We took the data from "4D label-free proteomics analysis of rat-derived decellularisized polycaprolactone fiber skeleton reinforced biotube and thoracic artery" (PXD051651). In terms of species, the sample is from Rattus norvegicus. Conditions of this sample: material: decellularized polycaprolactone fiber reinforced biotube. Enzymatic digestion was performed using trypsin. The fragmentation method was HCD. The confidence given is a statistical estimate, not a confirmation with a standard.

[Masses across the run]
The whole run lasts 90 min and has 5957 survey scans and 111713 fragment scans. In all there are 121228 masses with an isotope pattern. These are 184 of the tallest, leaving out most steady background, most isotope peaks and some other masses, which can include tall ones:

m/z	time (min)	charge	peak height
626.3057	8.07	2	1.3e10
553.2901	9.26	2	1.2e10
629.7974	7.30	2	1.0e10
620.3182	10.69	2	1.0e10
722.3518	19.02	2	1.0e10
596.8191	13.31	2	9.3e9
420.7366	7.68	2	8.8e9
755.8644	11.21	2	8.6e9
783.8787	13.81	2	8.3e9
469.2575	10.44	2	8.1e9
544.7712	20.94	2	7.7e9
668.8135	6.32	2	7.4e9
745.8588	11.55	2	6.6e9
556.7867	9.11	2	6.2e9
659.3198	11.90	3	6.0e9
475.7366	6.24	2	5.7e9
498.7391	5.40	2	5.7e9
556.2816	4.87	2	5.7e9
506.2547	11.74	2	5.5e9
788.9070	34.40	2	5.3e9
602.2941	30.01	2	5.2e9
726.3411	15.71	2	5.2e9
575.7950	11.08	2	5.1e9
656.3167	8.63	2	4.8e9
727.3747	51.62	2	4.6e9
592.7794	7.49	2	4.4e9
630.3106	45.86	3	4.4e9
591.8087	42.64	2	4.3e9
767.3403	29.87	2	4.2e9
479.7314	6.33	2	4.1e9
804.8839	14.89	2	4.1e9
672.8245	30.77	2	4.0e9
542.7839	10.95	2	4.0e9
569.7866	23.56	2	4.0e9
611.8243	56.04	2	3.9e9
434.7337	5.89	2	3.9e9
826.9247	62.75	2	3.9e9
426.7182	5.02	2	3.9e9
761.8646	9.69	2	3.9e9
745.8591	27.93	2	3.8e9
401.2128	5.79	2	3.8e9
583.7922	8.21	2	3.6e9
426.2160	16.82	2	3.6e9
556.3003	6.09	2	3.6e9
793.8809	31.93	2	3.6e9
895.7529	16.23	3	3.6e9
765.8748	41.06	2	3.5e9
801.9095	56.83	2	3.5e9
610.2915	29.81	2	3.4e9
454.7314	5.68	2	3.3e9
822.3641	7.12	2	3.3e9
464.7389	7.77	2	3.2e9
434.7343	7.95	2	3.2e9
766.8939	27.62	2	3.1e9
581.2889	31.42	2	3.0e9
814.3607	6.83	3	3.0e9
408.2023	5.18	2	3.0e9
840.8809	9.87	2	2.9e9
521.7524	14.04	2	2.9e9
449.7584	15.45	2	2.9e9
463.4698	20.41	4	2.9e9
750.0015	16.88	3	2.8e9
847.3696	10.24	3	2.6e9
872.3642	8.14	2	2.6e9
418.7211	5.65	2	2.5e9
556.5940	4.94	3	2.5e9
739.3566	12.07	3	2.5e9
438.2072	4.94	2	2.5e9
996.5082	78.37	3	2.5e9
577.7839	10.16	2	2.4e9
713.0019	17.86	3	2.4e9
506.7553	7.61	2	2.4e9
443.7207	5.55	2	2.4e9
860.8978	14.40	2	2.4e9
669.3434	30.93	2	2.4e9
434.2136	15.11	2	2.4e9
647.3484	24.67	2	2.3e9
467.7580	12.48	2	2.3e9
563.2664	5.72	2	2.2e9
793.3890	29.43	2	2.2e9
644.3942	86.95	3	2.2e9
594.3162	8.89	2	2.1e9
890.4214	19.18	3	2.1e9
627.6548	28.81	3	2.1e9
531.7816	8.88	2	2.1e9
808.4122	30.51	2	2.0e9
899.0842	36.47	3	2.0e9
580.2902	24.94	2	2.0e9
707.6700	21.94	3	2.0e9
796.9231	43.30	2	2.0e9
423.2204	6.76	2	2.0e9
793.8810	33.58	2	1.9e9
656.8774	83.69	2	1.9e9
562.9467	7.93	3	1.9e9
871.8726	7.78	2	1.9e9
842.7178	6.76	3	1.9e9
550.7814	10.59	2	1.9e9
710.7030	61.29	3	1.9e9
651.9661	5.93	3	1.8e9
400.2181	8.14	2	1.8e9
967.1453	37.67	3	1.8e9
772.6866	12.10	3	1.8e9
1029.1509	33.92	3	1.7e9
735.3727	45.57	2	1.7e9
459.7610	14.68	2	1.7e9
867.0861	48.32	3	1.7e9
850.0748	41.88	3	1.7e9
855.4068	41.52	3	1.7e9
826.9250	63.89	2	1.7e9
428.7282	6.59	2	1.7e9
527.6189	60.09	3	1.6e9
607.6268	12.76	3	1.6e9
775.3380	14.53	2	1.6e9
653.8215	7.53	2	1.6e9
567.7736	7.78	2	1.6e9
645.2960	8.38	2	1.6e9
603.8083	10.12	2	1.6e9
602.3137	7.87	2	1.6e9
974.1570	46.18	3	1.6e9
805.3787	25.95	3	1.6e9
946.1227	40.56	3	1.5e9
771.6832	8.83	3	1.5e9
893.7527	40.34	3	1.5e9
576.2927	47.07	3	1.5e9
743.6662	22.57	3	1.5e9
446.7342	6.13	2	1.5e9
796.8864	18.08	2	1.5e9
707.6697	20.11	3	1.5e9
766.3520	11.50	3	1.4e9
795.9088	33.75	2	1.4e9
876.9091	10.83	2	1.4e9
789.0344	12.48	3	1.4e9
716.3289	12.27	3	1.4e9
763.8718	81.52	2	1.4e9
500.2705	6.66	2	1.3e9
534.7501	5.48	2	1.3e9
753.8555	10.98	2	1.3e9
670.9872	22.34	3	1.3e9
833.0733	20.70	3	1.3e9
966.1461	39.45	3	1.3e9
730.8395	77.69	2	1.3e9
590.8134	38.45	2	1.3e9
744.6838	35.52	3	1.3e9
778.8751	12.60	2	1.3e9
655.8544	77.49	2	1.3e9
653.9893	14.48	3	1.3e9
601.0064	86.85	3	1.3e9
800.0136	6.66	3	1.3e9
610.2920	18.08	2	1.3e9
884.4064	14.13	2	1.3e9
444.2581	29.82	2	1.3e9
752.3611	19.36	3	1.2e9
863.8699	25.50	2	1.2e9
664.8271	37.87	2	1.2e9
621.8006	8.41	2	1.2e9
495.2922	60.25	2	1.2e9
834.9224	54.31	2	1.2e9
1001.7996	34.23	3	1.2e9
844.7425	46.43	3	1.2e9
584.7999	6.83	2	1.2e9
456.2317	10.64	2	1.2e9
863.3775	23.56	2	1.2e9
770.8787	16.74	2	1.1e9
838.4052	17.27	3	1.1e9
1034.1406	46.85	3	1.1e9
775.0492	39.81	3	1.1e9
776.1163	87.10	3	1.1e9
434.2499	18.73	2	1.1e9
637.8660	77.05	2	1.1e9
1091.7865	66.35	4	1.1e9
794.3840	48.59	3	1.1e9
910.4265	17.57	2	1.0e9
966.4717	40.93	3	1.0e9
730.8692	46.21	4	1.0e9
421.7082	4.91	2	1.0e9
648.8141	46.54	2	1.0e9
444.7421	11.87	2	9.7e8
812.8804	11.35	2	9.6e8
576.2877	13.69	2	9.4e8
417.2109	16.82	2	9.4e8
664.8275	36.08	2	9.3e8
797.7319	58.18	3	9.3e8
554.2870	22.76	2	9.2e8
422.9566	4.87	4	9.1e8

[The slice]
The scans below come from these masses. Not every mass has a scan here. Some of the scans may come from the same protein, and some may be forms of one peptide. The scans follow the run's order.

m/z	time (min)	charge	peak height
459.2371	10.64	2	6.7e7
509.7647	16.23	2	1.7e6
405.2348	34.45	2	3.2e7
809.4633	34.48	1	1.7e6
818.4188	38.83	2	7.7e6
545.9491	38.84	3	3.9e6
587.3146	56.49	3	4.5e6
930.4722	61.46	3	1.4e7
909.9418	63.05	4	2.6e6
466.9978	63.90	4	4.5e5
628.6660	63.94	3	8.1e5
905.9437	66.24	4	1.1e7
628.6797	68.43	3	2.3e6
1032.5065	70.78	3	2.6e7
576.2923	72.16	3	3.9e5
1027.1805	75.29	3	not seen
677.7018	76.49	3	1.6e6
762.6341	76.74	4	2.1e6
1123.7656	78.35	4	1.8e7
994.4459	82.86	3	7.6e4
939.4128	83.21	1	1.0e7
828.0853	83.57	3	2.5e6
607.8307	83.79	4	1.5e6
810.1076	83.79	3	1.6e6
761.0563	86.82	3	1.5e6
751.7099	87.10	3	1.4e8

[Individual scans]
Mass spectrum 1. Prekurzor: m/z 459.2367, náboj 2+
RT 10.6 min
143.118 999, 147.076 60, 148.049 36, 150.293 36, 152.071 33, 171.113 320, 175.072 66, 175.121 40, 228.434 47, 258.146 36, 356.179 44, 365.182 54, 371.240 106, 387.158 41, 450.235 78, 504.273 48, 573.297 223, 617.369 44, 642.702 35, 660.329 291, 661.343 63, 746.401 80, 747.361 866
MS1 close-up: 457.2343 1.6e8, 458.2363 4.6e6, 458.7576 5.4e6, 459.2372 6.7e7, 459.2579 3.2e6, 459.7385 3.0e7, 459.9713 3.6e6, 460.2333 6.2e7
Matched peaks:
* 175.12 = y1
* 371.24 = y3
* 573.30 = y5
* 660.33 = y6
* 747.36 = y7
* 171.11 = b2
* 258.15 = b3
* 365.18 = y7-H2O(2+)
* 143.12 = a2
* 450.24 = prec-H2O(2+)
* 147.08 = SS-CO internal
* 175.07 = SS internal
Leading candidate: GLSSDSPVR
Confidence: 0.98
Other possibilities: none in contention
From: CDGSH iron-sulfur domain-containing protein 1 (Cisd1, B0K020)

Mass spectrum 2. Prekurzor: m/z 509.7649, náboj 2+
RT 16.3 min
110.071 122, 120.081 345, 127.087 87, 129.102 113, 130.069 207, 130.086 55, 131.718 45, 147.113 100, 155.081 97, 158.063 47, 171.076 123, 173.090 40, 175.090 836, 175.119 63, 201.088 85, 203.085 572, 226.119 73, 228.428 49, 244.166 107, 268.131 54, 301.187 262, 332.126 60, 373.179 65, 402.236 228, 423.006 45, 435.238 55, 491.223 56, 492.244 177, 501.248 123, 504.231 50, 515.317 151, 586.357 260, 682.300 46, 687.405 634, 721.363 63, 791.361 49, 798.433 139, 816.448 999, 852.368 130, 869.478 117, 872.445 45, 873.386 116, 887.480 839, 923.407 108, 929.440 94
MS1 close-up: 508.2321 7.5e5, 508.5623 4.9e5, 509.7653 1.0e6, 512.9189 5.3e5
Matched peaks:
* 147.11 = y1
* 244.17 = y2
* 301.19 = y3
* 402.24 = y4
* 515.32 = y5
* 586.36 = y6
* 687.41 = y7
* 816.45 = y8
* 887.48 = y9
* 203.09 = b2
* 332.13 = b3
* 129.10 = y1-H2O
* 130.09 = y1-NH3
* 798.43 = y8-H2O
* 869.48 = y9-H2O
* 435.24 = y9-H2O(2+)
* 175.09 = a2
* 501.25 = prec-NH3(2+)
* 127.09 = GP-CO internal
* 155.08 = GP internal
* 201.09 = AE internal
Leading candidate: MAETALTGPK
Confidence: 0.99
Other possibilities: none in contention
From: CD180 molecule (Cd180, A0ABK0LDN3)

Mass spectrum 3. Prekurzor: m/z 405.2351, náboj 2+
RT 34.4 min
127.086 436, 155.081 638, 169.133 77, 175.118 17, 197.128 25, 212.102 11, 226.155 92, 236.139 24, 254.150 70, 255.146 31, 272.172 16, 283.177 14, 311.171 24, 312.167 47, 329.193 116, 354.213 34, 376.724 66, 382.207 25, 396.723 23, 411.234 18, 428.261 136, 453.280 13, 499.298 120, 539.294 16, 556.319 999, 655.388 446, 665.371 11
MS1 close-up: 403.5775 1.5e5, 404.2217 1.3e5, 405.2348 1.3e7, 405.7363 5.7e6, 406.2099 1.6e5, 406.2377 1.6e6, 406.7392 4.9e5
Matched peaks:
* 175.12 = y1
* 272.17 = y2
* 556.32 = y6
* 655.39 = y7
* 376.72 = y8(2+)
* 155.08 = b2
* 254.15 = b3
* 255.15 = y2-NH3
* 539.29 = y6-NH3
* 236.14 = b3-H2O
* 127.09 = a2
* 226.16 = a3
* 396.72 = prec-NH3(2+)
* 169.13 = PV-CO internal
* 197.13 = PV internal
* 311.17 = AAAP internal
Leading candidate: GPVAAAAPR
Confidence: 0.99
Other possibilities: none in contention
From: Calcium regulated heat stable protein 1 (Carhsp1, A0ABK0LVB7)

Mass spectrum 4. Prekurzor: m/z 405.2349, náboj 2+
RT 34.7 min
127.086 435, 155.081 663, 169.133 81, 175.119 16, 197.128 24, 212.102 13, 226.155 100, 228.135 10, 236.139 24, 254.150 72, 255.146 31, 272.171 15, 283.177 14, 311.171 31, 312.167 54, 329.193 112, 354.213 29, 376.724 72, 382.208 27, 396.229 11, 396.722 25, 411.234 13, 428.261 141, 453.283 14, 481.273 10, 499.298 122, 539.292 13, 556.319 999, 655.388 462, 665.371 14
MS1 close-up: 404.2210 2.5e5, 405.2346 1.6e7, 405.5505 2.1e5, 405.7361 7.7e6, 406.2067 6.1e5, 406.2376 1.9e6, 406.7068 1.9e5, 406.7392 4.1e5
Same precursor as scan 3 and at about the same time. Shared peaks include scan 3's b2, b3, y1, y2, y6, y7 and y8(2+).
Matched peaks:
* 175.12 = y1
* 272.17 = y2
* 556.32 = y6
* 655.39 = y7
* 376.72 = y8(2+)
* 155.08 = b2
* 254.15 = b3
* 255.15 = y2-NH3
* 539.29 = y6-NH3
* 236.14 = b3-H2O
* 127.09 = a2
* 226.16 = a3
* 396.72 = prec-NH3(2+)
* 169.13 = PV-CO internal
* 197.13 = PV internal
* 311.17 = AAAP internal
* 481.27 = PVAAAA internal
Leading candidate: GPVAAAAPR
Confidence: 0.99
Other possibilities: none in contention
From: Calcium regulated heat stable protein 1 (Carhsp1, A0ABK0LVB7)

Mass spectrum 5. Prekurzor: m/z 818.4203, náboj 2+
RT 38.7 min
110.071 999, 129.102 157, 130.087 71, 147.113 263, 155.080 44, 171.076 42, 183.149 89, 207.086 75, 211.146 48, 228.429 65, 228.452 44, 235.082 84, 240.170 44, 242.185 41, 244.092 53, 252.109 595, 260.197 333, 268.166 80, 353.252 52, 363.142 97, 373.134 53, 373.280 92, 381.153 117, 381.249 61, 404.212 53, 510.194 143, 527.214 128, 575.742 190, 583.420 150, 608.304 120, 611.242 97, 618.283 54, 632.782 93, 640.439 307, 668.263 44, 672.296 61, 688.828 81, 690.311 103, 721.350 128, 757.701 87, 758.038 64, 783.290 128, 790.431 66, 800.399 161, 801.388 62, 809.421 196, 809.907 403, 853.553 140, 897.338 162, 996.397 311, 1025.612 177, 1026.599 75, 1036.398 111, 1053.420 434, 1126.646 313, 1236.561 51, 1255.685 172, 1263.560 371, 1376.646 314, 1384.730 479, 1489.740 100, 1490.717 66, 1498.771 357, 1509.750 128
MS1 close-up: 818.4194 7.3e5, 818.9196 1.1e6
Matched peaks:
* 147.11 = y1
* 260.20 = y2
* 373.28 = y3
* 583.42 = y5
* 640.44 = y6
* 853.55 = y8
* 1126.65 = y11
* 1255.69 = y12
* 1384.73 = y13
* 1498.77 = y14
* 252.11 = b2
* 381.15 = b3
* 510.19 = b4
* 611.24 = b5
* 668.26 = b6
* 783.29 = b7
* 897.34 = b8
* 996.40 = b9
* 1053.42 = b10
* 527.21 = b10(2+)
* 575.74 = b11(2+)
* 1263.56 = b12
* 1376.65 = b13
* 688.83 = b13(2+)
* 1489.74 = b14
* 129.10 = y1-H2O
* 130.09 = y1-NH3
* 242.19 = y2-H2O
* 235.08 = b2-NH3
* 363.14 = b3-H2O
* 1036.40 = b10-NH3
* 809.42 = prec-H2O(2+)
* 809.91 = prec-NH3(2+)
* 155.08 = GP internal
* 183.15 = PL-CO internal
* 211.15 = PL internal
* 244.09 = NE internal
* 268.17 = GPL internal
* 373.13 = NEE internal
* 381.25 = GPLI internal
* 110.07 = immonium H
Leading candidate: HNEETGDNVGPLIIK
Confidence: 0.99
Other possibilities: none in contention
From: CDGSH iron-sulfur domain-containing protein 1 (Cisd1, B0K020)

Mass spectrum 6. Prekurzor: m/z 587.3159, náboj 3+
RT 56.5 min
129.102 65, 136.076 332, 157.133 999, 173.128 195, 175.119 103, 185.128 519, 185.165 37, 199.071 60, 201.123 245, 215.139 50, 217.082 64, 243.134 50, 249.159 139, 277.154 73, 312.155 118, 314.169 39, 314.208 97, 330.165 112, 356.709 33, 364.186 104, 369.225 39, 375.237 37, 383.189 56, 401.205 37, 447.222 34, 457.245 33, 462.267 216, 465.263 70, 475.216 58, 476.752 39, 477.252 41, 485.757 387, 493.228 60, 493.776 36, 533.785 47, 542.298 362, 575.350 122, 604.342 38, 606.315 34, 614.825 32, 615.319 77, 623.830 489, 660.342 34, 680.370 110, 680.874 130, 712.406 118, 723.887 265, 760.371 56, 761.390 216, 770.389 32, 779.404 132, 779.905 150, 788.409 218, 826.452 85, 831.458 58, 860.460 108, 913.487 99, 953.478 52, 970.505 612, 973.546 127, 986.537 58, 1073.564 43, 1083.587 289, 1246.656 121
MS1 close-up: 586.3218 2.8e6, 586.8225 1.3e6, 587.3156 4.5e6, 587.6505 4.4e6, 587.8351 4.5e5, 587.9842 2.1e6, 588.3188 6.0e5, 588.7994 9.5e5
Matched peaks:
* 175.12 = y1
* 375.24 = y3
* 462.27 = y4
* 575.35 = y5
* 712.41 = y6
* 356.71 = y6(2+)
* 826.45 = y7
* 913.49 = y8
* 457.25 = y8(2+)
* 970.51 = y9
* 485.76 = y9(2+)
* 1083.59 = y10
* 542.30 = y10(2+)
* 1246.66 = y11
* 623.83 = y11(2+)
* 680.37 = y12(2+)
* 723.89 = y13(2+)
* 788.41 = y14(2+)
* 185.13 = b2
* 314.17 = b3
* 401.21 = b4
* 953.48 = y9-NH3
* 476.75 = y9-H2O(2+)
* 533.79 = y10-NH3(2+)
* 614.83 = y11-H2O(2+)
* 615.32 = y11-NH3(2+)
* 779.40 = y14-H2O(2+)
* 383.19 = b4-H2O
* 157.13 = a2
* 173.13 = SL-CO internal
* 199.07 = ES-H2O internal
* 201.12 = SL internal
* 215.14 = LE-CO internal
* 217.08 = ES internal
* 243.13 = LE internal
* 249.16 = LY-CO internal
* 277.15 = LY internal
* 312.16 = LES-H2O internal
* 330.17 = LES internal
* 364.19 = SLY internal
* 493.23 = ESLY internal
* 136.08 = immonium Y
* 477.25 = y9-H2O(2+) isotope
* 680.87 = y12(2+) isotope
* 779.91 = y14-H2O(2+) isotope
Leading candidate: ALESLYLGSNHISSIR
Confidence: 0.99
Other possibilities: none in contention
From: CD180 molecule (Cd180, A0ABK0LDN3)

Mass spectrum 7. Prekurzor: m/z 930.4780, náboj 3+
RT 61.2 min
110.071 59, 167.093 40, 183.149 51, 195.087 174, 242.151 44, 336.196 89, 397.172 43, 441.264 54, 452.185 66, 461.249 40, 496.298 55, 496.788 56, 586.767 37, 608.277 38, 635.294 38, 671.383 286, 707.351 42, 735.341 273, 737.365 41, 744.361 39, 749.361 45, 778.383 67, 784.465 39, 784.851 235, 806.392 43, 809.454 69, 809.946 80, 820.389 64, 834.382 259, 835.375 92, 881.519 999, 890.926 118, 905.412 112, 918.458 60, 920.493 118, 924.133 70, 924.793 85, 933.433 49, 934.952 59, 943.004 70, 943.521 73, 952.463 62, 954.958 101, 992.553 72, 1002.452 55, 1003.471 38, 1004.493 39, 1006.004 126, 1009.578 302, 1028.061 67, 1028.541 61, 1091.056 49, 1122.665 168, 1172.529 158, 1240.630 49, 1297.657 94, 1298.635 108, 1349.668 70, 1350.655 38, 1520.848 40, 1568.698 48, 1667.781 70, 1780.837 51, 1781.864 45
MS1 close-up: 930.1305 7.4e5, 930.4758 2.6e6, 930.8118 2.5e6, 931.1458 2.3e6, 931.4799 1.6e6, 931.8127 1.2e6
Matched peaks:
* 461.25 = y4
* 671.38 = y6
* 336.20 = y6(2+)
* 784.47 = y7
* 881.52 = y8
* 441.26 = y8(2+)
* 1009.58 = y9
* 1122.67 = y10
* 1520.85 = y14
* 809.45 = y15(2+)
* 943.00 = y18(2+)
* 1028.06 = y20(2+)
* 452.19 = b5
* 735.34 = b8
* 905.41 = b10
* 1002.45 = b11
* 1172.53 = b13
* 586.77 = b13(2+)
* 635.29 = b14(2+)
* 1568.70 = b17
* 784.85 = b17(2+)
* 1667.78 = b18
* 834.38 = b18(2+)
* 1780.84 = b19
* 890.93 = b19(2+)
* 954.96 = b20(2+)
* 1003.47 = b21(2+)
* 992.55 = y9-NH3
* 496.79 = y9-NH3(2+)
* 707.35 = a8
* 924.79 = prec-NH3(3+)
* 167.09 = GH-CO internal
* 195.09 = GH internal
* 242.15 = IQ internal
* 397.17 = PP[+15.9949]GE internal
* 110.07 = immonium H
Leading candidate: GEAGHP[+15.9949]GLP[+15.9949]GPP[+15.9949]GPP[+15.9949]GEVIQPLPIQASR
Confidence: 0.35
Other possibilities: none in contention
From: Collagen alpha-1(V) chain (Col5a1, Q9JI03), if the peptide is right

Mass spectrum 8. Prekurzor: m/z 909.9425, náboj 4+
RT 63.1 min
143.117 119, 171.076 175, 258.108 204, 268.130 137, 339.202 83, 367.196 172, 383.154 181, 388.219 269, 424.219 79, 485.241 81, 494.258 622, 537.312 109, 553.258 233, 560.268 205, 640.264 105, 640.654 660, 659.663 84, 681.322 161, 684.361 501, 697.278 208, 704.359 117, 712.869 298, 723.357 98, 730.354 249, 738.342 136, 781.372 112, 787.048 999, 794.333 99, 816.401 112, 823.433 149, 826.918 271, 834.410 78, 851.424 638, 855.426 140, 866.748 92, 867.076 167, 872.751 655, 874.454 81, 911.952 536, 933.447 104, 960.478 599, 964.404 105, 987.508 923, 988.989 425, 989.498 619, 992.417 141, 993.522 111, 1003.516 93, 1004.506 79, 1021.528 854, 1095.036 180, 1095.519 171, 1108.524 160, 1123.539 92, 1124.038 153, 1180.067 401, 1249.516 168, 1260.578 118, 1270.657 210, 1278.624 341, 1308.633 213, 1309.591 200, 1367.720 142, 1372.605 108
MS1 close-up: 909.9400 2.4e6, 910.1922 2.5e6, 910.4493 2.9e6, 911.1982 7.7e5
Matched peaks: none
Leading candidate: no reliable match

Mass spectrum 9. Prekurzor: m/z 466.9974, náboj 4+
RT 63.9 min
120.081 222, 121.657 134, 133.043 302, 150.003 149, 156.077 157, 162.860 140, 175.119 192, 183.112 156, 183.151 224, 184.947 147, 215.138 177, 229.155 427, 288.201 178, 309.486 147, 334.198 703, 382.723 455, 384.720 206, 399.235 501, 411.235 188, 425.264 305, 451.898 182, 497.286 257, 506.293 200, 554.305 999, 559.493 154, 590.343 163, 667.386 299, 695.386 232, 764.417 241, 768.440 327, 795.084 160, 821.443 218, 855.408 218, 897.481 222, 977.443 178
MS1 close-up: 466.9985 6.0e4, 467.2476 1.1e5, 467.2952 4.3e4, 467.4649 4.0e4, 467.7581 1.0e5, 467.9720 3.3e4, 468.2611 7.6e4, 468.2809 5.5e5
Matched peaks:
* 175.12 = y1
* 288.20 = y2
* 425.26 = y3
* 554.31 = y4
* 667.39 = y5
* 334.20 = y5(2+)
* 768.44 = y6
* 384.72 = y6(2+)
* 897.48 = y7
* 451.90 = y12(3+)
* 399.24 = b3
* 695.39 = b7
* 855.41 = b8
* 215.14 = TL internal
* 133.04 = immonium C(cam)
Leading candidate: RLELGS[-18.0106]GC[+57.0215]LETLEHLR
Confidence: 0.85
Other possibilities: none in contention
From: CD180 molecule (Cd180, A0ABK0LDN3)

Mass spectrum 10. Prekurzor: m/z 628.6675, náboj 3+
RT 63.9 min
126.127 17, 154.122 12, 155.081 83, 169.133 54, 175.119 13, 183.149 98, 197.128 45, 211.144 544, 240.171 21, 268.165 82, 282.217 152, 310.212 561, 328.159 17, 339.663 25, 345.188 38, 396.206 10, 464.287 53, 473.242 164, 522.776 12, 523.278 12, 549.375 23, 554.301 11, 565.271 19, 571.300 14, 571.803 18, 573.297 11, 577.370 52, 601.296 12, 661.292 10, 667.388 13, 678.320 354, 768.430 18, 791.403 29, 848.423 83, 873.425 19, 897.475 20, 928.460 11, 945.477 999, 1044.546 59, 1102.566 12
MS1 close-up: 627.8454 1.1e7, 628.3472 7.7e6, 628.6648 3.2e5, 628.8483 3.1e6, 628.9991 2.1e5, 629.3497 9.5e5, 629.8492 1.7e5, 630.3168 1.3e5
Matched peaks:
* 175.12 = y1
* 554.30 = y4
* 667.39 = y5
* 768.43 = y6
* 897.48 = y7
* 873.43 = b8
Leading candidate: RLELGSGC[+57.0215]LETLEHLR at M+1
Confidence: 0.90
Other possibilities: none in contention
From: CD180 molecule (Cd180, A0ABK0LDN3)

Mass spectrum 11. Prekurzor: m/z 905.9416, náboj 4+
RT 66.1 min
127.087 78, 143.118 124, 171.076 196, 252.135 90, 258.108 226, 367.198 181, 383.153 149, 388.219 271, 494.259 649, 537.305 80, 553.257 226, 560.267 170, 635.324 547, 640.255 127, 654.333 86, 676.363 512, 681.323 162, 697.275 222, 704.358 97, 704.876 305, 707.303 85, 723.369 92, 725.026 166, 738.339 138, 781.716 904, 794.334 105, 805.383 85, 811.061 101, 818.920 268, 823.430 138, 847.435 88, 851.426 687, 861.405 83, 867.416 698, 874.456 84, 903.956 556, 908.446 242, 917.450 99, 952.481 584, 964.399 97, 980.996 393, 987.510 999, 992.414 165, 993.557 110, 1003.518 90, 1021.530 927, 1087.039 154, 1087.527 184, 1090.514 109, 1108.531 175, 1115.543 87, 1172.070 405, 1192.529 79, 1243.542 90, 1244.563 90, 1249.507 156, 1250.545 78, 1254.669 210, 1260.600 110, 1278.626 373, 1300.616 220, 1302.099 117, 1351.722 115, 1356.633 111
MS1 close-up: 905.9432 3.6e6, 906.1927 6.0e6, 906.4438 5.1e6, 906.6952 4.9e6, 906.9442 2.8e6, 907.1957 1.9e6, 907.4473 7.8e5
Matched peaks: none
Leading candidate: unknown

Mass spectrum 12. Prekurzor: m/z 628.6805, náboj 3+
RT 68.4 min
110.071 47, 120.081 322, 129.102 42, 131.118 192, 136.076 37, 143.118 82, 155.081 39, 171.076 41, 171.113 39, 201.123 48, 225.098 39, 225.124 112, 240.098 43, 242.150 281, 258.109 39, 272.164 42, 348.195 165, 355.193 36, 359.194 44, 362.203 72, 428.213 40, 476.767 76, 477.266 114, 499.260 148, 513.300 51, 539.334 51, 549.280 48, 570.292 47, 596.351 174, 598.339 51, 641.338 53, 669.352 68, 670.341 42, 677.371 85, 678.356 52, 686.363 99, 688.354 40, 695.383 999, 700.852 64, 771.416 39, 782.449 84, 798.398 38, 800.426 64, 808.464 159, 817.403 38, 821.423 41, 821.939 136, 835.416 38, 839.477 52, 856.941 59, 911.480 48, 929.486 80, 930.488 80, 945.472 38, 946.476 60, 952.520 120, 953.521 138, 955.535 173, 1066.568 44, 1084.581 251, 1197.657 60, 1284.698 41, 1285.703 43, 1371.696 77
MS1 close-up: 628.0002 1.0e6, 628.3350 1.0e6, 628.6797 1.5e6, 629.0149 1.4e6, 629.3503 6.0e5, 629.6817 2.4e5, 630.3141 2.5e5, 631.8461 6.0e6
Matched peaks:
* 362.20 = y3
* 499.26 = y4
* 695.38 = y6
* 348.20 = y6(2+)
* 808.46 = y7
* 955.54 = y8
* 1084.58 = y9
* 1197.66 = y10
* 1284.70 = y11
* 686.36 = y12(2+)
* 771.42 = y14(2+)
* 821.94 = y15(2+)
* 242.15 = b2
* 513.30 = b5
* 929.49 = b9
* 129.10 = y1-H2O
* 677.37 = y6-H2O
* 678.36 = y6-NH3
* 1066.57 = y9-H2O
* 225.12 = b2-NH3
* 669.35 = b7-H2O
* 670.34 = b7-NH3
* 782.45 = b8-H2O
* 911.48 = b9-H2O
* 143.12 = GI-CO internal
* 171.11 = GI internal
* 201.12 = IS internal
* 225.10 = HS internal
* 359.19 = TGIS internal
* 549.28 = PVHSQ internal
* 110.07 = immonium H
* 120.08 = immonium F
* 930.49 = b9 isotope
* 1285.70 = y11 isotope
Leading candidate: IQTGISSIEFIPVHSQK
Confidence: 0.99
Other possibilities: none in contention
From: CD180 molecule (Cd180, A0ABK0LDN3)

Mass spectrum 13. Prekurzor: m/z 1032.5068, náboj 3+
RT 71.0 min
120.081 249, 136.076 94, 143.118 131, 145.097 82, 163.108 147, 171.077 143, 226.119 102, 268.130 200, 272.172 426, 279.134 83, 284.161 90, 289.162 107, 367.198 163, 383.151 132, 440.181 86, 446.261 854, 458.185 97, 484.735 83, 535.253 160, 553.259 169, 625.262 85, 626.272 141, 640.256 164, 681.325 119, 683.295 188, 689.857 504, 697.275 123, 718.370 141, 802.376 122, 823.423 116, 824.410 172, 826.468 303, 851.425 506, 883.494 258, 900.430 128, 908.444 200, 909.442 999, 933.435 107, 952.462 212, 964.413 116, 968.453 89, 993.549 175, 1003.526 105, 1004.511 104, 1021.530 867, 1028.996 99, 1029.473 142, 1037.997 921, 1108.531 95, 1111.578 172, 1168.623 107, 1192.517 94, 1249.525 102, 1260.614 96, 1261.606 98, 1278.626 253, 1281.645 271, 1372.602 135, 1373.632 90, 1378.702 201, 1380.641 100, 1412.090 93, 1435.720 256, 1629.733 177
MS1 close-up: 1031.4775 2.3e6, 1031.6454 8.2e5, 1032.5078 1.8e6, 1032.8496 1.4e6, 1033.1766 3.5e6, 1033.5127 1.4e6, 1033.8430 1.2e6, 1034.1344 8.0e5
Matched peaks:
* 826.47 = y8
* 883.49 = y9
* 1111.58 = y11
* 1168.62 = y12
* 1281.65 = y13
* 1378.70 = y14
* 689.86 = y14(2+)
* 1435.72 = y15
* 718.37 = y15(2+)
* 824.41 = y17(2+)
* 909.44 = y19(2+)
* 1038.00 = y22(2+)
* 284.16 = b3
* 851.43 = b9
* 908.44 = b10
* 1021.53 = b11
* 1278.63 = b14
* 900.43 = y19-H2O(2+)
* 1029.00 = y22-H2O(2+)
* 1029.47 = y22-NH3(2+)
* 1003.53 = b11-H2O
* 1004.51 = b11-NH3
* 1260.61 = b14-H2O
* 1261.61 = b14-NH3
* 143.12 = a2
* 171.08 = P[+15.9949]G internal
* 268.13 = P[+15.9949]GP internal
* 367.20 = P[+15.9949]GPV internal
* 440.18 = P[+15.9949]GPDG internal
* 553.26 = P[+15.9949]GPVGE internal
Leading candidate: GIP[+15.9949]GPVGEQGLP[+15.9949]GSP[+15.9949]GPDGPP[+15.9949]GPMGP[+15.9949]P[+15.9949]GLP[+15.9949]GLK
Confidence: 0.40
Other possibilities: none in contention
From: Collagen alpha-1(V) chain (Col5a1, Q9JI03), if the peptide is right

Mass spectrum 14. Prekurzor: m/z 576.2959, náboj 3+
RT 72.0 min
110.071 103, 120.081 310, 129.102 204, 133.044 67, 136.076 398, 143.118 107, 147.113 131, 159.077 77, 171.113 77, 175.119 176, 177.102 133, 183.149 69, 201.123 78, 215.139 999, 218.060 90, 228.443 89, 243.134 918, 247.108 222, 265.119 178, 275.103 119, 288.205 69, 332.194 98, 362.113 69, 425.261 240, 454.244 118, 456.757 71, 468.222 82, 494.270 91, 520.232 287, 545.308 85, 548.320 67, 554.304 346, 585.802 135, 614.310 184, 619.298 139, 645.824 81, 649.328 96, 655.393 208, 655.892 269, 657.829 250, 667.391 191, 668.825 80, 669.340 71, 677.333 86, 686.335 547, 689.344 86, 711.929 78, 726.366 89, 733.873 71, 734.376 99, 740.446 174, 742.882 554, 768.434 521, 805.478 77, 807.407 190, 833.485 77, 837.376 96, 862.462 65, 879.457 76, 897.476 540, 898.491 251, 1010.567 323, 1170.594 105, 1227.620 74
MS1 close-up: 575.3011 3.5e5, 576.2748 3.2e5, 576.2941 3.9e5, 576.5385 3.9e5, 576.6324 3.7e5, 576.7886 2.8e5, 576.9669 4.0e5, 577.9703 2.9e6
Compared with scan 9, this peptide measures about 138.09 Da lighter. The peaks in common include that scan's y1, y2, y3, y4, y5, y6 and y7.
Matched peaks:
* 175.12 = y1
* 288.21 = y2
* 425.26 = y3
* 554.30 = y4
* 667.39 = y5
* 768.43 = y6
* 897.48 = y7
* 1010.57 = y8
* 1170.59 = y9
* 585.80 = y9(2+)
* 1227.62 = y10
* 614.31 = y10(2+)
* 657.83 = y11(2+)
* 686.34 = y12(2+)
* 742.88 = y13(2+)
* 807.41 = y14(2+)
* 243.13 = b2
* 879.46 = y7-H2O
* 677.33 = y12-H2O(2+)
* 733.87 = y13-H2O(2+)
* 734.38 = y13-NH3(2+)
* 215.14 = a2
* 143.12 = LG-CO internal
* 171.11 = LG internal
* 218.06 = GC[+57.0215] internal
* 362.11 = GSGC[+57.0215] internal
* 110.07 = immonium H
* 133.04 = immonium C(cam)
Leading candidate: LELGSGC[+57.0215]LETLEHLR
Confidence: 0.99
Other possibilities: none in contention
From: CD180 molecule (Cd180, A0ABK0LDN3)
Further peaks fit a co-eluting peptide: DPETLLGYSMVGC[+57.0215]QR (3+, m/z 575.94): y4 520.23, y5 619.30, b7 726.37, y7 837.38

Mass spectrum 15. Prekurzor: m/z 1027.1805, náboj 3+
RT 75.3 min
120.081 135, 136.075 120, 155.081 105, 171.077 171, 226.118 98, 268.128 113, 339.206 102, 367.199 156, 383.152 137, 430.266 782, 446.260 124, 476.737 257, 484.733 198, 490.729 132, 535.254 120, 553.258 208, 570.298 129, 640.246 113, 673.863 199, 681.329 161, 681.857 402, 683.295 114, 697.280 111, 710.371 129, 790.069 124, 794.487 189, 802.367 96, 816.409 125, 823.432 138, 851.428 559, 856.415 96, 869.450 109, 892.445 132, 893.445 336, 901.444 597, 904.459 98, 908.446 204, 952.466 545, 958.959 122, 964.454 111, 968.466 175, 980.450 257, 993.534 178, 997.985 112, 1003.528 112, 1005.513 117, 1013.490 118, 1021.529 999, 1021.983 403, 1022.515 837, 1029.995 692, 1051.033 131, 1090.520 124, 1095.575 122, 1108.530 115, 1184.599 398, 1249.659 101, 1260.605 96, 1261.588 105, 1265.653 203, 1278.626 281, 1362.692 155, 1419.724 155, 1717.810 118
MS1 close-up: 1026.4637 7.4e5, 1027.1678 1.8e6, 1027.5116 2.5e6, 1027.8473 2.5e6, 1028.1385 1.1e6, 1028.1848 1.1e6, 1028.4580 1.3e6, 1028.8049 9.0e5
Matched peaks:
* 430.27 = y4
* 794.49 = y8
* 1095.58 = y11
* 1265.65 = y13
* 1362.69 = y14
* 681.86 = y14(2+)
* 1419.72 = y15
* 710.37 = y15(2+)
* 816.41 = y17(2+)
* 901.44 = y19(2+)
* 1030.00 = y22(2+)
* 851.43 = b9
* 908.45 = b10
* 1021.53 = b11
* 1278.63 = b14
* 1717.81 = b19
* 892.45 = y19-H2O(2+)
* 964.45 = y21-H2O(2+)
* 1003.53 = b11-H2O
* 1260.61 = b14-H2O
* 1261.59 = b14-NH3
* 823.43 = a9
* 993.53 = a11
* 155.08 = GP internal
* 171.08 = P[+15.9949]G internal
* 268.13 = P[+15.9949]GP internal
* 367.20 = P[+15.9949]GPV internal
* 553.26 = P[+15.9949]GPVGE internal
Leading candidate: GIP[+15.9949]GPVGEQGLP[+15.9949]GSP[+15.9949]GPDGPP[+15.9949]GPM[+15.9949]GPPGLP[+15.9949]GLK
Confidence: 0.20
Other possibilities: GIP[+15.9949]GPVGEQGLP[+15.9949]GSP[+15.9949]GPDGPP[+15.9949]GP[+15.9949]MGPPGLP[+15.9949]GLK (0.10); GIP[+15.9949]GPVGEQGLP[+15.9949]GSP[+15.9949]GPDGPP[+15.9949]GPMGPP[+15.9949]GLP[+15.9949]GLK (0.05)
From: Collagen alpha-1(V) chain (Col5a1, Q9JI03), if the peptide is right

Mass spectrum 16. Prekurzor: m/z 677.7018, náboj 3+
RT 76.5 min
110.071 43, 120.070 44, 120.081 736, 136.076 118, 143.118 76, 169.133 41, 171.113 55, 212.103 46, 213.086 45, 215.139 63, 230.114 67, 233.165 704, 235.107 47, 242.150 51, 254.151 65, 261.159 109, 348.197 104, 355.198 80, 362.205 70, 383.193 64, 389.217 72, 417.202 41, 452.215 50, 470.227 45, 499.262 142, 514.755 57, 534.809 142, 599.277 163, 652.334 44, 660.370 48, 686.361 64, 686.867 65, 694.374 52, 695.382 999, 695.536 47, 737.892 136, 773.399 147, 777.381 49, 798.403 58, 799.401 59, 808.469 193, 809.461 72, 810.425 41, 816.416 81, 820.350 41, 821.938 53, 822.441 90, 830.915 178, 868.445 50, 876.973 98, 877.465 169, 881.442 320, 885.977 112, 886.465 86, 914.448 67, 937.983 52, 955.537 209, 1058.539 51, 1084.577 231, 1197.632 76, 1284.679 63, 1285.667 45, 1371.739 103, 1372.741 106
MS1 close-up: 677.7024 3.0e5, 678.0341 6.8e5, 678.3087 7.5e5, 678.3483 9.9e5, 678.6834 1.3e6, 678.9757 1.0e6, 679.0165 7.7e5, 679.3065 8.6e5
Relative to scan 12, this peptide measures about 147.06 Da heavier. Recurring here: that scan's y6, y6(2+), y7, y8, y9, y11, y12(2+) and y15(2+). Moved by the same mass: scan 12's b2 to 389.22 (b3 here), b5 to 660.37 (b6 here).
Matched peaks:
* 362.21 = y3
* 499.26 = y4
* 695.38 = y6
* 348.20 = y6(2+)
* 808.47 = y7
* 955.54 = y8
* 1084.58 = y9
* 1284.68 = y11
* 1371.74 = y12
* 686.36 = y12(2+)
* 821.94 = y15(2+)
* 885.98 = y16(2+)
* 261.16 = b2
* 389.22 = b3
* 660.37 = b6
* 876.97 = y16-H2O(2+)
* 877.47 = y16-NH3(2+)
* 816.42 = b8-H2O
* 1058.54 = b10-H2O
* 233.17 = a2
* 143.12 = GI-CO internal
* 171.11 = GI internal
* 212.10 = QT-H2O internal
* 230.11 = QT internal
* 242.15 = IQ internal
* 110.07 = immonium H
* 120.08 = immonium F
* 686.87 = y12(2+) isotope
* 822.44 = y15(2+) isotope
* 1372.74 = y12 isotope
Leading candidate: FIQTGISSIEFIPVHSQK
Confidence: 0.99
Other possibilities: none in contention
From: CD180 molecule (Cd180, A0ABK0LDN3)

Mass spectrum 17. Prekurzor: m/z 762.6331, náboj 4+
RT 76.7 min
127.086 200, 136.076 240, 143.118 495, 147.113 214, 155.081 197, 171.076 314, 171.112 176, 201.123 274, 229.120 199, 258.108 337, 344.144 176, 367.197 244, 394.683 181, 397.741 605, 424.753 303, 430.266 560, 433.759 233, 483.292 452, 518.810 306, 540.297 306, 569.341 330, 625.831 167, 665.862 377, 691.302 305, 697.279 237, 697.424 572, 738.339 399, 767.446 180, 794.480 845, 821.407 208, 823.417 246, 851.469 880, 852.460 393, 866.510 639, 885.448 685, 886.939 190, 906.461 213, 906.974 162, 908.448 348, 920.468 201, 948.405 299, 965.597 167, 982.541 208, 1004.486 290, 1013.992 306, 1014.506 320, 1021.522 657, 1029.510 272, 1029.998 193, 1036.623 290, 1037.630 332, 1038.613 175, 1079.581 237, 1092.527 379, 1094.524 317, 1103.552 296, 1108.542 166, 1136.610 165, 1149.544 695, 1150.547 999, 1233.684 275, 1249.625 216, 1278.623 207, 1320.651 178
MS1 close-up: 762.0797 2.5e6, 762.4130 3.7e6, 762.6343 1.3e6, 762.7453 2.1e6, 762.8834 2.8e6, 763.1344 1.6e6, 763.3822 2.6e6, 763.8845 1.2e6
Matched peaks:
* 147.11 = y1
* 430.27 = y4
* 697.42 = y7
* 794.48 = y8
* 397.74 = y8(2+)
* 982.54 = y10
* 1079.58 = y11
* 540.30 = y11(2+)
* 1136.61 = y12
* 1233.68 = y13
* 665.86 = y14(2+)
* 885.45 = y19(2+)
* 1013.99 = y22(2+)
* 171.11 = b2
* 908.45 = b10
* 1021.52 = b11
* 1278.62 = b14
* 1004.49 = b11-NH3
* 143.12 = a2
* 258.11 = P[+15.9949]GS internal
* 367.20 = P[+15.9949]GPV internal
Leading candidate: GIP[+15.9949]GPVGEQGLP[+15.9949]GSP[+15.9949]GPDGPPGPMGPPGLP[+15.9949]GLK
Confidence: 0.30
Other possibilities: none in contention
From: Collagen alpha-1(V) chain (Col5a1, Q9JI03), if the peptide is right

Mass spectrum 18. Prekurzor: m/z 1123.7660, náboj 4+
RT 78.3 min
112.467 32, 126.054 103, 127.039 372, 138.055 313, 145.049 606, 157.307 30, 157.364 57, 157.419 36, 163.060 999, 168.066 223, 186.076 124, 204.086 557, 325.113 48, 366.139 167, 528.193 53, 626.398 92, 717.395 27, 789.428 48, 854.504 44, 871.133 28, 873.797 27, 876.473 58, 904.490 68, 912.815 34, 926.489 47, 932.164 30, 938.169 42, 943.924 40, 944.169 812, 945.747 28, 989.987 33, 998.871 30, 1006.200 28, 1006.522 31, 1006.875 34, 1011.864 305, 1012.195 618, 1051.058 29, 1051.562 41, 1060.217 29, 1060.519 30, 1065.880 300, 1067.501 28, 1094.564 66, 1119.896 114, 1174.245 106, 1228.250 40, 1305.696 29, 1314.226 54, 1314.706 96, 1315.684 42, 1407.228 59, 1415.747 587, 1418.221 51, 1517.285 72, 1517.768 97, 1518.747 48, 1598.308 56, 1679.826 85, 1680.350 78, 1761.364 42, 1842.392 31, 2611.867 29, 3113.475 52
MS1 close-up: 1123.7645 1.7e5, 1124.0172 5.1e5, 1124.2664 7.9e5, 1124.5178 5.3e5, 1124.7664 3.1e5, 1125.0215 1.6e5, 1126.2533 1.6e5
Matched peaks:
* 626.40 = y6
* 854.50 = y8
* 717.40 = y13(2+)
* 789.43 = y15(2+)
* 1051.06 = y19(2+)
* 1094.56 = y20(2+)
* 1415.75 = y13-H2O
* 138.06 = ox HexNAc fragment
* 168.07 = ox HexNAc-2H2O
* 186.08 = ox HexNAc-H2O
* 204.09 = ox HexNAc
* 366.14 = ox HexHexNAc
* 528.19 = ox Hex2HexNAc
* 876.47 = Y0(3+)
* 944.17 = Y1(3+)
* 1011.86 = Y2(3+)
* 1065.88 = Y3(3+)
* 1119.90 = Y4(3+)
* 1314.23 = Y0(2+)
* 1517.29 = Y2(2+)
* 1598.31 = Y3(2+)
* 1012.20 = Y2(3+) isotope
* 1051.56 = y19(2+) isotope
Leading candidate: VLN[+1864.6342]LSHC[+57.0215]LLGSSNQHLLDGLPALR
Confidence: 0.90
Other possibilities: none in contention
From: CD180 molecule (Cd180, A0ABK0LDN3)

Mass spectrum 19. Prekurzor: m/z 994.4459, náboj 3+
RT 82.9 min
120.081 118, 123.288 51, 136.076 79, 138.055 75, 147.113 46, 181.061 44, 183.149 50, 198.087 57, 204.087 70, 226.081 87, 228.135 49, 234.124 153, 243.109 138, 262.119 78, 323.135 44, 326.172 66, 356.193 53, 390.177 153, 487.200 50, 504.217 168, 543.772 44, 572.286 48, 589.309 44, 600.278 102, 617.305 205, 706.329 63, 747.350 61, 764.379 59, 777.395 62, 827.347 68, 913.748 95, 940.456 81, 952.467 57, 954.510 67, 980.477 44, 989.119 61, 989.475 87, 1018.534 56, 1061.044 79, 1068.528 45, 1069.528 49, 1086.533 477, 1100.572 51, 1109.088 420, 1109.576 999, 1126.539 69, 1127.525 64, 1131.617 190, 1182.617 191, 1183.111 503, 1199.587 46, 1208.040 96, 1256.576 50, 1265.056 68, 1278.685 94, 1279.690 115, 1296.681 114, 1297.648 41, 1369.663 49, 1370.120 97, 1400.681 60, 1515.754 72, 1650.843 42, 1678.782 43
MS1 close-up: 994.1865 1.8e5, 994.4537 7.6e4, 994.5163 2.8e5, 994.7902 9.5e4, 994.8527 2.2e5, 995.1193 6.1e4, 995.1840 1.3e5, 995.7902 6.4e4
Matched peaks:
* 147.11 = y1
* 777.40 = y6
* 940.46 = y7
* 1126.54 = y8
* 1678.78 = y12
* 1127.53 = y17(2+)
* 1265.06 = y19(2+)
* 1370.12 = y21(2+)
* 913.75 = y21(3+)
* 243.11 = b2
* 226.08 = b2-NH3
* 323.14 = b3-NH3
* 120.08 = immonium F
* 136.08 = immonium Y
Leading candidate: QNPLDC[+57.0215]TC[+57.0215]SNIYFLEWYKENMQK
Confidence: 0.90
Other possibilities: none in contention
From: CD180 molecule (Cd180, A0ABK0LDN3)
Further peaks fit a co-eluting peptide: NFQNIFPPSATLHLSNIPPSVSEDDLK (3+, m/z 994.17): b2 262.12, b3 390.18, b5 617.31, y6 706.33, b6 764.38, y9 989.48, y10 1086.53, y15 1650.84

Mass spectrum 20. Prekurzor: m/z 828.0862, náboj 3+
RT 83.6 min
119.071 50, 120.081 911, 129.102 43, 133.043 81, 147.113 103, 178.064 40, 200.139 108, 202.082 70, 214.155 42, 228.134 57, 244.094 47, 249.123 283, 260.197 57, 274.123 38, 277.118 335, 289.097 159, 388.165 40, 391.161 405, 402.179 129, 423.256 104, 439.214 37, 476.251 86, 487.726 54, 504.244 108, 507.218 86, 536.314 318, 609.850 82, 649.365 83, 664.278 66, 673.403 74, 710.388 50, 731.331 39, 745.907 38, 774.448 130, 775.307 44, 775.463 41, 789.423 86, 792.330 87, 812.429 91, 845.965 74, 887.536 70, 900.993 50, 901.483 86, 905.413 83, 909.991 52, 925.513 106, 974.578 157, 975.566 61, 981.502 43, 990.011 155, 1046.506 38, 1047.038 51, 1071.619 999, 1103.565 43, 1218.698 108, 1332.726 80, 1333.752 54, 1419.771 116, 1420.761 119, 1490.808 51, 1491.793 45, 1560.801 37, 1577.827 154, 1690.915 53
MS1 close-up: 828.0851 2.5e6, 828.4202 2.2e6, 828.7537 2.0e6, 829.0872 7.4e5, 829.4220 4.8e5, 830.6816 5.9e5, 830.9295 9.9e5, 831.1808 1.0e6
Matched peaks:
* 147.11 = y1
* 260.20 = y2
* 423.26 = y3
* 673.40 = y5
* 774.45 = y6
* 887.54 = y7
* 974.58 = y8
* 1071.62 = y9
* 536.31 = y9(2+)
* 1218.70 = y10
* 609.85 = y10(2+)
* 1332.73 = y11
* 1419.77 = y12
* 710.39 = y12(2+)
* 1490.81 = y13
* 745.91 = y13(2+)
* 1577.83 = y14
* 789.42 = y14(2+)
* 1690.92 = y15
* 845.97 = y15(2+)
* 909.99 = y16(2+)
* 990.01 = y17(2+)
* 1103.57 = y19(2+)
* 277.12 = b2
* 391.16 = b3
* 504.24 = b4
* 664.28 = b5
* 792.33 = b6
* 905.41 = b7
* 129.10 = y1-H2O
* 1560.80 = y14-NH3
* 900.99 = y16-H2O(2+)
* 901.48 = y16-NH3(2+)
* 981.50 = y17-NH3(2+)
* 775.31 = b6-NH3
* 249.12 = a2
* 476.25 = a4
* 200.14 = NL-CO internal
* 202.08 = SN internal
* 228.13 = NL internal
* 244.09 = EN internal
* 274.12 = LC[+57.0215] internal
* 289.10 = C[+57.0215]Q internal
* 388.17 = NLC[+57.0215] internal
* 402.18 = LC[+57.0215]Q internal
* 649.37 = PSLTHL internal
* 120.08 = immonium F
* 133.04 = immonium C(cam)
Leading candidate: FENLC[+57.0215]QISASNFPSLTHLYIK
Confidence: 0.99
Other possibilities: none in contention
From: CD180 molecule (Cd180, A0ABK0LDN3)

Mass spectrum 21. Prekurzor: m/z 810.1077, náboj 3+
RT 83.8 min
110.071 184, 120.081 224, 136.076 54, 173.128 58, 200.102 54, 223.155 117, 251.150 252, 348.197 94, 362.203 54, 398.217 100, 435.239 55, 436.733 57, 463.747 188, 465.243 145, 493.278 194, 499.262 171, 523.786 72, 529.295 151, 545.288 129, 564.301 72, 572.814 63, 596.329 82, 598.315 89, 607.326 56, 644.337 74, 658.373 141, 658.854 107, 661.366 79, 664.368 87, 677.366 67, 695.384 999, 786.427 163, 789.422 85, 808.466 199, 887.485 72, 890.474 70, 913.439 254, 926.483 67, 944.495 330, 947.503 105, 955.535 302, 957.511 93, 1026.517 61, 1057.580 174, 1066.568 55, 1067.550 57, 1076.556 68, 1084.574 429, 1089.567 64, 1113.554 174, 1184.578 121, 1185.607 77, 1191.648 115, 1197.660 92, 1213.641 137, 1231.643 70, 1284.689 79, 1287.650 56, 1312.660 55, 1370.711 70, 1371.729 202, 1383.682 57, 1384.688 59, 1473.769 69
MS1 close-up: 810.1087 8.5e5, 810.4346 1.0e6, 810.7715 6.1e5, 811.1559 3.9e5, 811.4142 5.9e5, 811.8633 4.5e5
Against scan 16, the neutral mass is about 397.22 Da heavier. The peaks in common include scan 16's y4, y6, y6(2+), y7, y8, y9, y11 and y12. Shifted by that mass: scan 16's b2 to 658.37 (b5 here), b3 to 786.43 (b6 here), b6 to 1057.58 (b9 here).
Matched peaks:
* 362.20 = y3
* 499.26 = y4
* 695.38 = y6
* 348.20 = y6(2+)
* 808.47 = y7
* 955.54 = y8
* 1084.57 = y9
* 1197.66 = y10
* 1284.69 = y11
* 1371.73 = y12
* 1089.57 = y19(2+)
* 251.15 = b2
* 398.22 = b3
* 545.29 = b4
* 658.37 = b5
* 786.43 = b6
* 887.49 = b7
* 944.50 = b8
* 1057.58 = b9
* 529.30 = b9(2+)
* 572.81 = b10(2+)
* 1231.64 = b11
* 1473.77 = b13
* 677.37 = y6-H2O
* 1066.57 = y9-H2O
* 1067.55 = y9-NH3
* 435.24 = b7-H2O(2+)
* 926.48 = b8-H2O
* 463.75 = b8-H2O(2+)
* 564.30 = b10-NH3(2+)
* 1213.64 = b11-H2O
* 607.33 = b11-H2O(2+)
* 223.16 = a2
* 110.07 = immonium H
* 120.08 = immonium F
Leading candidate: HLFFIQTGISSIEFIPVHSQK
Confidence: 0.99
Other possibilities: none in contention
From: CD180 molecule (Cd180, A0ABK0LDN3)

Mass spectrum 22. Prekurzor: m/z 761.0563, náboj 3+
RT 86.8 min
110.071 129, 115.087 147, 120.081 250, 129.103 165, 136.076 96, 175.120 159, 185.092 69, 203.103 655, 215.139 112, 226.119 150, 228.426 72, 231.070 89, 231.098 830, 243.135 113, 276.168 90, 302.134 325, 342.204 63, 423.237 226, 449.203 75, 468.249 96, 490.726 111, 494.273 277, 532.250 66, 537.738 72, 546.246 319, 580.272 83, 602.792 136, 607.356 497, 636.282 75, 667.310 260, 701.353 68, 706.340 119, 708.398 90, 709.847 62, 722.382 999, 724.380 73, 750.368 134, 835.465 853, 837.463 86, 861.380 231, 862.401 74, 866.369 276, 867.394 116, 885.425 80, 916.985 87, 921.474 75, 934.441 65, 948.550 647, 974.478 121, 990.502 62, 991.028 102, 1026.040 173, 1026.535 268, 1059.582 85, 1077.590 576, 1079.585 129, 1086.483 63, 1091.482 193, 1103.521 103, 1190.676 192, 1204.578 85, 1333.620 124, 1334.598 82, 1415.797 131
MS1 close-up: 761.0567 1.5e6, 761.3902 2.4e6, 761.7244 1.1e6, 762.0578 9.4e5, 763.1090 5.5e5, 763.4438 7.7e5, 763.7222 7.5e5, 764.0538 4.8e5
Matched peaks:
* 175.12 = y1
* 276.17 = y2
* 423.24 = y3
* 494.27 = y4
* 607.36 = y5
* 722.38 = y6
* 835.47 = y7
* 948.55 = y8
* 1077.59 = y9
* 1190.68 = y10
* 1415.80 = y12
* 708.40 = y12(2+)
* 916.99 = y15(2+)
* 990.50 = y16(2+)
* 1026.04 = y17(2+)
* 231.10 = b2
* 302.13 = b3
* 449.20 = b4
* 706.34 = b6
* 866.37 = b7
* 1091.48 = b9
* 546.25 = b9(2+)
* 1204.58 = b10
* 602.79 = b10(2+)
* 1333.62 = b11
* 667.31 = b11(2+)
* 1059.58 = y9-H2O
* 537.74 = b9-NH3(2+)
* 203.10 = a2
* 215.14 = LE-CO internal
* 226.12 = PQ internal
* 243.14 = LE internal
* 342.20 = LLD internal
* 468.25 = PQLE internal
* 120.08 = immonium F
* 1026.54 = y17(2+) isotope
Leading candidate: TEAFKEC[+57.0215]PQLELLDLAFTR
Confidence: 0.99
Other possibilities: none in contention
From: CD180 molecule (Cd180, A0ABK0LDN3)

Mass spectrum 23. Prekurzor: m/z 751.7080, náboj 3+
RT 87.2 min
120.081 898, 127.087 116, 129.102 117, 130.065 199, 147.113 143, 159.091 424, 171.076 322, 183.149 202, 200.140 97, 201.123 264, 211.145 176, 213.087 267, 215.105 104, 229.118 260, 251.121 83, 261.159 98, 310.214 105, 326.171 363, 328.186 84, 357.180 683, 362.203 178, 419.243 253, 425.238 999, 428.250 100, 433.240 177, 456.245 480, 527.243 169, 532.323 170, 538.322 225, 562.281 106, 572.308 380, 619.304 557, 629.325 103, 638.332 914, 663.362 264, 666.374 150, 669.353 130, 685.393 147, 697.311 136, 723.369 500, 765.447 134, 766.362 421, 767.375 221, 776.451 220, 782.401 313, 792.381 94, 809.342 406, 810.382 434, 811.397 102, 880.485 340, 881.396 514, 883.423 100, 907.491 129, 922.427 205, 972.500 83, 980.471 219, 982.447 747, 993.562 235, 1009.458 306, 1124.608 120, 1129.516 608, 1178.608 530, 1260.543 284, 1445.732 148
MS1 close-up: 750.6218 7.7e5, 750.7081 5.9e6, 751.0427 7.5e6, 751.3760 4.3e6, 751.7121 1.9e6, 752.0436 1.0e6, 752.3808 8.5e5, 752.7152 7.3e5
Matched peaks:
* 147.11 = y1
* 362.20 = y3
* 433.24 = y4
* 562.28 = y5
* 619.30 = y6
* 766.36 = y7
* 881.40 = y8
* 982.45 = y9
* 1129.52 = y10
* 1260.54 = y11
* 229.12 = b2
* 357.18 = b3
* 456.25 = b4
* 666.37 = b6
* 765.45 = b7
* 880.49 = b8
* 993.56 = b9
* 1124.61 = b10
* 129.10 = y1-H2O
* 201.12 = a2
* 428.25 = a4
* 183.15 = PI-CO internal
* 211.15 = PI internal
* 215.11 = VD internal
* 310.21 = VPI internal
* 328.19 = IVD internal
* 425.24 = PIVD internal
* 538.32 = PIVDI internal
* 120.08 = immonium F
Leading candidate: VEQVPIVDIMFTDFGEASQK
Confidence: 0.99
Other possibilities: none in contention
From: Collagen alpha-1(V) chain (Col5a1, Q9JI03)

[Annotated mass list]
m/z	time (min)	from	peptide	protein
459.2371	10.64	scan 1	GLSSDSPVR	Cisd1
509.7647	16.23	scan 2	MAETALTGPK	Cd180
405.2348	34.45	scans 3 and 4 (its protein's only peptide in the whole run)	GPVAAAAPR	Carhsp1 (rests on one peptide)
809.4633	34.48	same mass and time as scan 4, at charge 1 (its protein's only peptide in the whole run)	GPVAAAAPR	Carhsp1 (rests on one peptide)
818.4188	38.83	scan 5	HNEETGDNVGPLIIK	Cisd1
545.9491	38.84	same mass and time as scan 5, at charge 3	HNEETGDNVGPLIIK	Cisd1
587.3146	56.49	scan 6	ALESLYLGSNHISSIR	Cd180
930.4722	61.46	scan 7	GEAGHP[+15.9949]GLP[+15.9949]GPP[+15.9949]GPP[+15.9949]GEVIQPLPIQASR (only a guess)	Col5a1, if the peptide is right
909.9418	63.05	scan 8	not assigned	-
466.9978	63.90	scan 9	RLELGS[-18.0106]GC[+57.0215]LETLEHLR	Cd180
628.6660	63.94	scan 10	RLELGSGC[+57.0215]LETLEHLR at M+1	Cd180
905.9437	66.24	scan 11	not assigned	-
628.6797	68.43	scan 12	IQTGISSIEFIPVHSQK	Cd180
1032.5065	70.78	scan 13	GIP[+15.9949]GPVGEQGLP[+15.9949]GSP[+15.9949]GPDGPP[+15.9949]GPMGP[+15.9949]P[+15.9949]GLP[+15.9949]GLK (only a guess)	Col5a1, if the peptide is right
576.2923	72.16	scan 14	LELGSGC[+57.0215]LETLEHLR	Cd180
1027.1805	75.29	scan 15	GIP[+15.9949]GPVGEQGLP[+15.9949]GSP[+15.9949]GPDGPP[+15.9949]GPM[+15.9949]GPPGLP[+15.9949]GLK (only a guess)	Col5a1, if the peptide is right
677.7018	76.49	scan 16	FIQTGISSIEFIPVHSQK	Cd180
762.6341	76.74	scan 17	GIP[+15.9949]GPVGEQGLP[+15.9949]GSP[+15.9949]GPDGPPGPMGPPGLP[+15.9949]GLK (only a guess)	Col5a1, if the peptide is right
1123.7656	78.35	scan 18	VLN[+1864.6342]LSHC[+57.0215]LLGSSNQHLLDGLPALR	Cd180
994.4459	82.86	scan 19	QNPLDC[+57.0215]TC[+57.0215]SNIYFLEWYKENMQK	Cd180
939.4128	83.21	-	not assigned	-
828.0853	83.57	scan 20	FENLC[+57.0215]QISASNFPSLTHLYIK	Cd180
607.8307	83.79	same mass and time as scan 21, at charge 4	HLFFIQTGISSIEFIPVHSQK	Cd180
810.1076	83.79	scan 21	HLFFIQTGISSIEFIPVHSQK	Cd180
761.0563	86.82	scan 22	TEAFKEC[+57.0215]PQLELLDLAFTR	Cd180
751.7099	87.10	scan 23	VEQVPIVDIMFTDFGEASQK	Col5a1

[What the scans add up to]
- Scans 1 and 5: 2 peptides of CDGSH iron-sulfur domain-containing protein 1 (Cisd1, B0K020). These scans cover residues 2-10 and 90-104 of its 108 residues.
- Scans 2, 6, 9, 10, 12, 14, 16, 18, 19, 20, 21 and 22: 11 peptides of CD180 molecule (Cd180, A0ABK0LDN3). These scans cover residues 116-125, 129-165, 334-354, 359-374, 414-432, 450-473 and 577-599 of its 662 residues.